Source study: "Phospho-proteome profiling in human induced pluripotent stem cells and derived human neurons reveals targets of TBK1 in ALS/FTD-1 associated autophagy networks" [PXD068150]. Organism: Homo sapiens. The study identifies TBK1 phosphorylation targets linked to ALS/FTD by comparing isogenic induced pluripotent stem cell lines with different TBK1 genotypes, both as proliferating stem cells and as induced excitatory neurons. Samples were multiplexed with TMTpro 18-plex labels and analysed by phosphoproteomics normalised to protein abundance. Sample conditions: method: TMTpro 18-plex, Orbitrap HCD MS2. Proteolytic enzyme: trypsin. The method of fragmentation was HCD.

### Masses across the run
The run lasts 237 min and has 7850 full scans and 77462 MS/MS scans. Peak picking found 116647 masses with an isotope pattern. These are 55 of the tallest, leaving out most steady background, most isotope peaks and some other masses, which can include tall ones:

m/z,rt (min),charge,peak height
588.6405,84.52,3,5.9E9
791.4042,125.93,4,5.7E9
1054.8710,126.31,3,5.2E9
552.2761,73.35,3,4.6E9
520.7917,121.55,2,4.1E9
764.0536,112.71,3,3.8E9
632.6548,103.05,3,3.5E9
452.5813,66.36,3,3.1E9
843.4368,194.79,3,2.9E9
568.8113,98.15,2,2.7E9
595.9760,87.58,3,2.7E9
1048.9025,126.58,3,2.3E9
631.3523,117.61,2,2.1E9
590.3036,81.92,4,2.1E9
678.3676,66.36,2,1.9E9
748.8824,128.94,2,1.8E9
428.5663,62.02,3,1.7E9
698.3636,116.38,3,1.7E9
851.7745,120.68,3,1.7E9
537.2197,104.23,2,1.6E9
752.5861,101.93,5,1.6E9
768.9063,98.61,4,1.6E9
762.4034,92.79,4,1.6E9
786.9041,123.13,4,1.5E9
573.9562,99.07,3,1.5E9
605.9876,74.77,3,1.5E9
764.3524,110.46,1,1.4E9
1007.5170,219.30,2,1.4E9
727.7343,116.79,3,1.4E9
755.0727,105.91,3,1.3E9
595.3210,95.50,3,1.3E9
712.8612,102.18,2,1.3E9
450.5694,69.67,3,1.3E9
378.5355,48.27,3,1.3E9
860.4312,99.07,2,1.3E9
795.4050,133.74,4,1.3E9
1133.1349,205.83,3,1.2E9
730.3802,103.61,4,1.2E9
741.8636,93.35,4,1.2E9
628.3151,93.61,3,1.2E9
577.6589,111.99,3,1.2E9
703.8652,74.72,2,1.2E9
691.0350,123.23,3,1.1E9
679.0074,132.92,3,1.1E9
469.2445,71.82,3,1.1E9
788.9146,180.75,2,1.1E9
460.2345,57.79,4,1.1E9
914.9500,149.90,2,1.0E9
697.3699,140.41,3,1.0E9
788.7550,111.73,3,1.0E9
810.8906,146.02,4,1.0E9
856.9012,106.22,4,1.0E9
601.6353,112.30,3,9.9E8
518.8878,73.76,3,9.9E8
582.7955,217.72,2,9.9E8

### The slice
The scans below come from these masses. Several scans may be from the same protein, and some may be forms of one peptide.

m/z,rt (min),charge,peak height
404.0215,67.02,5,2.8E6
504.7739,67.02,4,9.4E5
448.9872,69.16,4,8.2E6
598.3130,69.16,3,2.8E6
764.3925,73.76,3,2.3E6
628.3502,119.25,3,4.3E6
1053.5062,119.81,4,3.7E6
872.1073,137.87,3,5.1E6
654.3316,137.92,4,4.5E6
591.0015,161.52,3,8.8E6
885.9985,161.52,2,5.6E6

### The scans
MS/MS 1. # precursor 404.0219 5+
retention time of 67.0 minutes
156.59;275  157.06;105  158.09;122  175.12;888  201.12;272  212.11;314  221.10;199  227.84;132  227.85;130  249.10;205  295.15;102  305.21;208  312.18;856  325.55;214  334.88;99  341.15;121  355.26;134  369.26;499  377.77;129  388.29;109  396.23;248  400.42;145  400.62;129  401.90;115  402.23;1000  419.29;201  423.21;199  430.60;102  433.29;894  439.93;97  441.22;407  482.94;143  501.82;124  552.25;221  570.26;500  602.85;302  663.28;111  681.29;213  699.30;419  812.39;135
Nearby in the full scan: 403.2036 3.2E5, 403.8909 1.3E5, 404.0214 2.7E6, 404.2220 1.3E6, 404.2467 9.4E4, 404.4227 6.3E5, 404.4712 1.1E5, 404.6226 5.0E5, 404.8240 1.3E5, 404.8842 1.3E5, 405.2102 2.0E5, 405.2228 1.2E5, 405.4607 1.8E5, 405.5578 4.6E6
Proposed sequence: (+304.21)-K(+304.21)QHSDLEEEHR
Assignment confidence: very strong, 99%
Fragment matches: 402.23 -> b5+++, 433.29 -> b2++, 175.12 -> y1+, 312.18 -> y2+, 570.26 -> y4+, 369.26 -> b1++, 699.30 -> y5+, 441.22 -> y3+, 212.11 -> y3-H2O++, 602.85 -> b5++, 156.59 -> y2++, 552.25 -> y4-H2O+, 681.29 -> y5-H2O+, 305.21 -> whole tag, 423.21 -> y3-H2O+, 400.42 -> parent-H2O^5, 482.94 -> b7+++, 812.39 -> y6+, 400.62 -> parent-NH3^5, 501.82 -> b3++, 158.09 -> y1-NH3+, 341.15 -> y5-H2O++, 295.15 -> y2-NH3+, 334.88 -> b3+++, 439.93 -> b6+++

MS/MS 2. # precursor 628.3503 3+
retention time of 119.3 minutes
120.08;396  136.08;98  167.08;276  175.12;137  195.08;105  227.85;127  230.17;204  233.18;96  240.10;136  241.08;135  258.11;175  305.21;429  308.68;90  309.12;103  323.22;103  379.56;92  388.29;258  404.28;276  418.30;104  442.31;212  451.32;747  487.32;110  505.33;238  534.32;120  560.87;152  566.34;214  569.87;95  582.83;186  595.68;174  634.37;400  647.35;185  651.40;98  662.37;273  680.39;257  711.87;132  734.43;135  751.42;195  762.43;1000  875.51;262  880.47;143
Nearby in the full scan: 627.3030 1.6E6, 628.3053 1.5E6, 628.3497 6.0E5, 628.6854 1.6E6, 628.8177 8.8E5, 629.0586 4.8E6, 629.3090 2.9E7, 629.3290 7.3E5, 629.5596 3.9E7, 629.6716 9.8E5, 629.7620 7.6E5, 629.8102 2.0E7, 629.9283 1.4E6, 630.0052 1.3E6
Proposed sequence: (+304.21)-VTEQIQEANDK(+304.21)
Assignment confidence: very strong, 99%
Fragment matches: 762.43 -> b4+, 451.32 -> y1+, 305.21 -> whole tag, 634.37 -> b3+, 404.28 -> b1+, 875.51 -> b5+, 680.39 -> y3+, 505.33 -> b2+, 566.34 -> y2+, 751.42 -> y4+, 258.11 -> int. EQ, 880.47 -> y5+, 240.10 -> int. EQ-H2O, 734.43 -> a4+, 487.32 -> b2-H2O+

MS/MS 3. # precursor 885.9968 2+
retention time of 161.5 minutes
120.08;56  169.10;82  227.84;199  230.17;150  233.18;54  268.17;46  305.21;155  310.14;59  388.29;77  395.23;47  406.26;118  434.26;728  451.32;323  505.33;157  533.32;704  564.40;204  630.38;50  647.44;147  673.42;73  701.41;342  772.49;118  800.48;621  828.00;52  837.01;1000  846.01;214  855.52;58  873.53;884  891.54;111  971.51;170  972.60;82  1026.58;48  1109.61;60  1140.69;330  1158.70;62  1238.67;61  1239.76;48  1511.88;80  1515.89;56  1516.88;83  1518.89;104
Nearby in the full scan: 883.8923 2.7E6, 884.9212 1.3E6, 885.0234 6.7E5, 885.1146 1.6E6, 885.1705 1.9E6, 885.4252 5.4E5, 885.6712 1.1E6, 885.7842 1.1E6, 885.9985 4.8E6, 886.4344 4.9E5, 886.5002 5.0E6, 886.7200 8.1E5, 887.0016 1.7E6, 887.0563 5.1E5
Proposed sequence: (+304.21)-EVPAVPET(+79.97)LK(+304.21)
Assignment confidence: very strong, 99%
Fragment matches: 837.01 -> parent-H3PO4++, 873.53 -> y5-H3PO4+, 434.26 -> b1+, 533.32 -> b2+, 800.48 -> b5+, 701.41 -> b4+, 1140.69 -> y8-H3PO4+, 451.32 -> y1+, 564.40 -> y2+, 971.51 -> y5+, 505.33 -> a2+, 305.21 -> whole tag, 647.44 -> y3-H3PO4+, 772.49 -> a5+, 406.26 -> a1+, 169.10 -> int. PA, 972.60 -> y6-H3PO4+, 673.42 -> a4+, 1238.67 -> y8+, 1109.61 -> b8-H3PO4+, 630.38 -> b3+, 1026.58 -> b7+, 1239.76 -> y9-H3PO4+, 268.17 -> int. VPA

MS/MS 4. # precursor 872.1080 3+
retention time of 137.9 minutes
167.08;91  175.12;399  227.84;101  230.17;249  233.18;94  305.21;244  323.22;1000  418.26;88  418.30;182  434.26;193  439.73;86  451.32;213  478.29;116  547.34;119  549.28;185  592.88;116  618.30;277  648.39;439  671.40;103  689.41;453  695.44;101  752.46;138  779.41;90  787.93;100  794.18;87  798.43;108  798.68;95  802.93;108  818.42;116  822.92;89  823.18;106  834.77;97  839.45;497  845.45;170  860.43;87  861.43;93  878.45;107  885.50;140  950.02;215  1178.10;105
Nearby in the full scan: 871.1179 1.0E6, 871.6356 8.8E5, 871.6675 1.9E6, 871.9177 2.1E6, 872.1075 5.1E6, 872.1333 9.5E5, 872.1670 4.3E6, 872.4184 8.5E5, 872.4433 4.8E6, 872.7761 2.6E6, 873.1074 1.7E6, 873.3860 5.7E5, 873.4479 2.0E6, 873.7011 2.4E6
Proposed sequence: (+304.21)-EDS(+79.97)PQVC(+57.02)DDK(+304.21)GPFK(+304.21)
Assignment confidence: very strong, 99%
Fragment matches: 839.45 -> parent-H3PO4+++, 618.30 -> b3-H3PO4+, 305.21 -> whole tag, 950.02 -> y11++, 451.32 -> y1+, 434.26 -> b1+, 549.28 -> b2+, 752.46 -> y4+, 592.88 -> y5++, 695.44 -> y3+, 787.93 -> y8++, 779.41 -> y8-NH3++

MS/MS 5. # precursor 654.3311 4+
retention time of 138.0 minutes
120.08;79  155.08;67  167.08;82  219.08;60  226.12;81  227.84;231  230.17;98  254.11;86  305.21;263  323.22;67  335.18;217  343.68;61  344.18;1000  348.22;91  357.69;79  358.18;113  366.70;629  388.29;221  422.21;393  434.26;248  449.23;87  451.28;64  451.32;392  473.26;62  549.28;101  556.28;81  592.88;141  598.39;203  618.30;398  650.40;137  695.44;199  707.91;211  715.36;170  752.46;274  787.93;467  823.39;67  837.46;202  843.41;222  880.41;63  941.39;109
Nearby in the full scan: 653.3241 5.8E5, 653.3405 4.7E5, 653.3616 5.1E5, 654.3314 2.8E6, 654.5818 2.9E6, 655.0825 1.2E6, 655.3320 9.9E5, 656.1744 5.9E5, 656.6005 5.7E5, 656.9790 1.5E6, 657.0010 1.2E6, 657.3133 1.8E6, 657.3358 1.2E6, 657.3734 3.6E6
Same neutral mass as scan 4, at another charge and at about the same time. The peaks in common include that scan's b1+, b2+, y1+, y3+, y4+, y5++ and y8++.
Proposed sequence: (+304.21)-EDS(+79.97)PQVC(+57.02)DDK(+304.21)GPFK(+304.21)
Assignment confidence: very strong, 99%
Fragment matches: 787.93 -> y8++, 618.30 -> b3-H3PO4+, 451.32 -> y1+, 752.46 -> y4+, 305.21 -> whole tag, 434.26 -> b1+, 843.41 -> b5-H3PO4+, 707.91 -> y7++, 598.39 -> y2+, 837.46 -> y9++, 695.44 -> y3+, 715.36 -> b4-H3PO4+, 592.88 -> y5++, 650.40 -> y6++, 941.39 -> b5+, 549.28 -> b2+, 348.22 -> y3++, 226.12 -> int. PQ, 120.08 -> imm(F), 155.08 -> int. GP, 823.39 -> int. C(+57.02)DDK(+304.21)

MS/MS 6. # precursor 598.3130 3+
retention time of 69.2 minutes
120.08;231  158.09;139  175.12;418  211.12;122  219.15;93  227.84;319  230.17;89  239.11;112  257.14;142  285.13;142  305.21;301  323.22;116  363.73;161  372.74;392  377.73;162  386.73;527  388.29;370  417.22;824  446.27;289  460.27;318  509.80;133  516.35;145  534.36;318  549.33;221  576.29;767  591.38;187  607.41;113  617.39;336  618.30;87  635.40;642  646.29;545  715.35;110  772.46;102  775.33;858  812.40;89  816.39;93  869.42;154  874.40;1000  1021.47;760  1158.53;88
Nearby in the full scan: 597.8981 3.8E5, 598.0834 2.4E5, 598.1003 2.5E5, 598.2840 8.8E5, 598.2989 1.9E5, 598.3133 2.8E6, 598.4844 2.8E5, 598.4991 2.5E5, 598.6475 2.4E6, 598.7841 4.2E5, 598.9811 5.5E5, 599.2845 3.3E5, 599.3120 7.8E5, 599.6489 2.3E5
Proposed sequence: (+304.21)-KTTHFVEGGDAGNR
Assignment confidence: strong, 90%
Could also be: K(+304.21)TTHFVEGGDAGNR (very weak, 10%)
Fragment matches for the leading candidate: 874.40 -> y9+, 775.33 -> y8+, 417.22 -> y4+, 1021.47 -> y10+, 635.40 -> b3+, 646.29 -> y7+, 386.73 -> b4++, 175.12 -> y1+, 617.39 -> b3-H2O+, 460.27 -> b5++, 534.36 -> b2+, 305.21 -> whole tag, 120.08 -> imm(F), 377.73 -> b4-H2O++, 516.35 -> b2-H2O+, 257.14 -> int. HF-CO, 285.13 -> int. HF, 158.09 -> y1-NH3+, 509.80 -> b6++, 211.12 -> int. TH-CO, 607.41 -> a3+, 239.11 -> int. TH, 772.46 -> b4+, 1158.53 -> y11+

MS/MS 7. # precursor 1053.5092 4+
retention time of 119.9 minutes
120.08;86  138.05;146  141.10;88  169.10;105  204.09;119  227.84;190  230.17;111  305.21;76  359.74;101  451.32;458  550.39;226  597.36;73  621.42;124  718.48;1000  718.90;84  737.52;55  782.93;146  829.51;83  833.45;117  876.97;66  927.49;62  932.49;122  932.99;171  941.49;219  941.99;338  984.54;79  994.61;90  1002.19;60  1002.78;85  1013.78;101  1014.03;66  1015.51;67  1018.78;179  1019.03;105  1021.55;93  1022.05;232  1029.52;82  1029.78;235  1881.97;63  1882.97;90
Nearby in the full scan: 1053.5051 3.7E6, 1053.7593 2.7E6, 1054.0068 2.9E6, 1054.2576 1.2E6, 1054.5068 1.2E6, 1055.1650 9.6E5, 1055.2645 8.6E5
Proposed sequence: (+304.21)-K(+304.21)QEAQNEQTSEPSNM(+15.99)DGNSGDADC(+57.02)FQPAVK(+304.21)
Assignment confidence: strong, 90%
Fragment matches: 718.48 -> y4+, 451.32 -> y1+, 941.99 -> b11++ isotope, 550.39 -> y2+, 941.49 -> b11++, 932.99 -> b11-NH3++, 782.93 -> b8++, 621.42 -> y3+, 932.49 -> b11-H2O++, 833.45 -> b9++, 169.10 -> int. PA, 359.74 -> y4++, 1882.97 -> b11+ isotope, 994.61 -> b3+, 141.10 -> int. PA-CO, 120.08 -> imm(F), 718.90 -> b7++, 829.51 -> y5-NH3+, 305.21 -> whole tag, 597.36 -> b5++, 876.97 -> b10++, 1881.97 -> b11+, 737.52 -> b1+

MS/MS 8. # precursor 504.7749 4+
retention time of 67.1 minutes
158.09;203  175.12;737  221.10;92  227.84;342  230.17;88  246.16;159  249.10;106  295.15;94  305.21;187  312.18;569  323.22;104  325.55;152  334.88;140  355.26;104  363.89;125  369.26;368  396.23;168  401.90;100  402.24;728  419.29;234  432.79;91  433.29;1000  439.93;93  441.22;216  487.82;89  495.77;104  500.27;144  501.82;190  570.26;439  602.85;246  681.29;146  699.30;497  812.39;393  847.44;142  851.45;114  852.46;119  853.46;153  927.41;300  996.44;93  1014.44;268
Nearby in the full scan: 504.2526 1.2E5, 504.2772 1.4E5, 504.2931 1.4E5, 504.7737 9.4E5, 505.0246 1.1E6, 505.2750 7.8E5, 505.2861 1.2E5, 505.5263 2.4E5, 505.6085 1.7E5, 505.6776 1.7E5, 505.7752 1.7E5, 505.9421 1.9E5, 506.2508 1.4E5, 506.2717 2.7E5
Same neutral mass as scan 1, at another charge and at about the same time. The peaks in common include scan 1's b5+++, b6+++, y1+, y2+, y3+, y4+, y5+ and y6+.
Proposed sequence: (+304.21)-K(+304.21)QHSDLEEEHR
Assignment confidence: very strong, 99%
Fragment matches: 433.29 -> b2++, 175.12 -> y1+, 402.24 -> b5+++, 312.18 -> y2+, 699.30 -> y5+, 570.26 -> y4+, 812.39 -> y6+, 369.26 -> b1++, 927.41 -> y7+, 1014.44 -> y8+, 602.85 -> b5++, 441.22 -> y3+, 158.09 -> y1-NH3+, 501.82 -> b3++, 305.21 -> whole tag, 681.29 -> y5-H2O+, 500.27 -> parent-H2O++++, 334.88 -> b3+++, 363.89 -> b4+++, 295.15 -> y2-NH3+, 439.93 -> b6+++, 996.44 -> y8-H2O+

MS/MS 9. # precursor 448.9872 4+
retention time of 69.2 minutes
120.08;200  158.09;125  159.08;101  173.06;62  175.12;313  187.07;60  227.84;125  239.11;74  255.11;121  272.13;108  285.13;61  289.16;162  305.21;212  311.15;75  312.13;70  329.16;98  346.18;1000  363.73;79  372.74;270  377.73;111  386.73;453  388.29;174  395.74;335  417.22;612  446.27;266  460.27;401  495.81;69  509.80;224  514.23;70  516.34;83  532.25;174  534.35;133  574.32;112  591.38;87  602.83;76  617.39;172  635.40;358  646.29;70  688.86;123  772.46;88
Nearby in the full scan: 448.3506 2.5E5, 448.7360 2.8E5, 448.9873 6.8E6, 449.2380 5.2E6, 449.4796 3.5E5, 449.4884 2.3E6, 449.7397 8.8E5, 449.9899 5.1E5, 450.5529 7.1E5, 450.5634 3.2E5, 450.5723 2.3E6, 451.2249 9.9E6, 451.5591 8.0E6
Same neutral mass as scan 6, in a different charge state and at about the same time. The peaks in common include scan 6's b3+, b4+, b4++, b5++, b6++, y1+, y4+ and y7+.
Proposed sequence: (+304.21)-KTTHFVEGGDAGNR
Assignment confidence: moderate, 70%
Could also be: K(+304.21)TTHFVEGGDAGNR (very weak, 30%)
Fragment matches for the leading candidate: 346.18 -> y3+, 417.22 -> y4+, 386.73 -> b4++, 460.27 -> b5++, 635.40 -> b3+, 175.12 -> y1+, 509.80 -> b6++, 305.21 -> whole tag, 120.08 -> imm(F), 532.25 -> y5+, 617.39 -> b3-H2O+, 289.16 -> y2+, 534.35 -> b2+, 158.09 -> y1-NH3+, 688.86 -> b10++, 574.32 -> b7++, 377.73 -> b4-H2O++, 272.13 -> y2-NH3+, 159.08 -> int. EG-CO, 329.16 -> y3-NH3+, 772.46 -> b4+, 516.34 -> b2-H2O+, 602.83 -> b8++, 239.11 -> int. TH, 514.23 -> y5-H2O+, 646.29 -> y7+, 173.06 -> int. GD, 285.13 -> int. HF, 187.07 -> int. EG

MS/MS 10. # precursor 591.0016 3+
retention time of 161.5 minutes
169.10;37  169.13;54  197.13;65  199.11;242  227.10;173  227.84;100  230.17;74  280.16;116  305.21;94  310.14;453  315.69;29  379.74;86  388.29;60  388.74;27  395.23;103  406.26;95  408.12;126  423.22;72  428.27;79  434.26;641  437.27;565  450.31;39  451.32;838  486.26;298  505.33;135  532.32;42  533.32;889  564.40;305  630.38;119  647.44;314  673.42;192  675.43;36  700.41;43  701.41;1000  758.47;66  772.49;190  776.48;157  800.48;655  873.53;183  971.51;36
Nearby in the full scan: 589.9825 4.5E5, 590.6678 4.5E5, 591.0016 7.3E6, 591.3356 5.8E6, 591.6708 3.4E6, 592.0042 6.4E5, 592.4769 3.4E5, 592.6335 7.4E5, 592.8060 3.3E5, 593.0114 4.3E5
The same neutral mass as scan 3, in a different charge state and at about the same time. The peaks in common include that scan's b1+, b2+, b3+, b4+, b5+, y1+, y2+ and y5+.
Proposed sequence: (+304.21)-EVPAVPET(+79.97)LK(+304.21)
Assignment confidence: very strong, 99%
Fragment matches: 701.41 -> b4+, 533.32 -> b2+, 451.32 -> y1+, 800.48 -> b5+, 434.26 -> b1+, 437.27 -> y5-H3PO4++, 647.44 -> y3-H3PO4+, 564.40 -> y2+, 486.26 -> y5++, 199.11 -> int. PE-CO, 673.42 -> a4+, 772.49 -> a5+, 873.53 -> y5-H3PO4+, 227.10 -> int. PE, 776.48 -> y4-H3PO4+, 505.33 -> a2+, 408.12 -> int. PET(+79.97), 630.38 -> b3+, 406.26 -> a1+, 305.21 -> whole tag, 197.13 -> int. VP, 169.13 -> int. VP-CO, 169.10 -> int. PA, 971.51 -> y5+, 388.74 -> y4-H3PO4++

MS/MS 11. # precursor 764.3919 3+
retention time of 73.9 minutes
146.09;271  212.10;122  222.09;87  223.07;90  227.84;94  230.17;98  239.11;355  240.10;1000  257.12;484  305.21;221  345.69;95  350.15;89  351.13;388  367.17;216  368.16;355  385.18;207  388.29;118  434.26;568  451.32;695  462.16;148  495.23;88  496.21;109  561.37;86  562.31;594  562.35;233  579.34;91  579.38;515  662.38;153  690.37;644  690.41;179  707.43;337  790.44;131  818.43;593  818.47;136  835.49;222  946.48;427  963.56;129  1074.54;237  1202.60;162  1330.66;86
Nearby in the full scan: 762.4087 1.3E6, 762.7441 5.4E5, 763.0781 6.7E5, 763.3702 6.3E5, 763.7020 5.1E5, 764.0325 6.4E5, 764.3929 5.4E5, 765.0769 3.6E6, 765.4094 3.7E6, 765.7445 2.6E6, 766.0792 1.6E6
Proposed sequence: (+304.21)-QEQQQQQVAREM(+15.99)ALQR
Assignment confidence: weak, 50%
Could also be: anything else (weak, 50%)
Fragment matches: 690.37 -> b3+, 562.31 -> b2+, 818.43 -> b4+, 946.48 -> b5+, 1074.54 -> b6+, 305.21 -> whole tag, 385.18 -> int. QQQ, 1202.60 -> b7+, 662.38 -> a3+, 790.44 -> a4+

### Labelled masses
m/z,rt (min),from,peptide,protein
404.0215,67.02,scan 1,(+304.21)-K(+304.21)QHSDLEEEHR,GOLIM4
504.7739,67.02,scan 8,(+304.21)-K(+304.21)QHSDLEEEHR,GOLIM4
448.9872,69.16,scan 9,(+304.21)-KTTHFVEGGDAGNR (site uncertain),RPL7
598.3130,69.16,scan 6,(+304.21)-KTTHFVEGGDAGNR (site uncertain),RPL7
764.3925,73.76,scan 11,(+304.21)-QEQQQQQVAREM(+15.99)ALQR (uncertain),"GOLIM4, if the peptide is right"
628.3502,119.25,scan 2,(+304.21)-VTEQIQEANDK(+304.21),CPAP
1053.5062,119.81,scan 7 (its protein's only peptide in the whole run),(+304.21)-K(+304.21)QEAQNEQTSEPSNM(+15.99)DGNSGDADC(+57.02)FQPAVK(+304.21),GTF2H1 (rests on one peptide)
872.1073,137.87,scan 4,(+304.21)-EDS(+79.97)PQVC(+57.02)DDK(+304.21)GPFK(+304.21),CPAP
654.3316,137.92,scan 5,(+304.21)-EDS(+79.97)PQVC(+57.02)DDK(+304.21)GPFK(+304.21),CPAP
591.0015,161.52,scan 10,(+304.21)-EVPAVPET(+79.97)LK(+304.21),RPL7
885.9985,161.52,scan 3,(+304.21)-EVPAVPET(+79.97)LK(+304.21),RPL7

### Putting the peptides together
- Scans 2, 4 and 5: 2 peptides of Centrosomal P4.1-associated protein (CPAP, Q9HC77). These scans cover residues 298-308 and 729-742 of its 1338 residues.
- Scans 3, 6, 9 and 10: 2 peptides of Large ribosomal subunit protein uL30 (RPL7, P18124). These scans cover residues 10-19 and 223-236 of its 248 residues.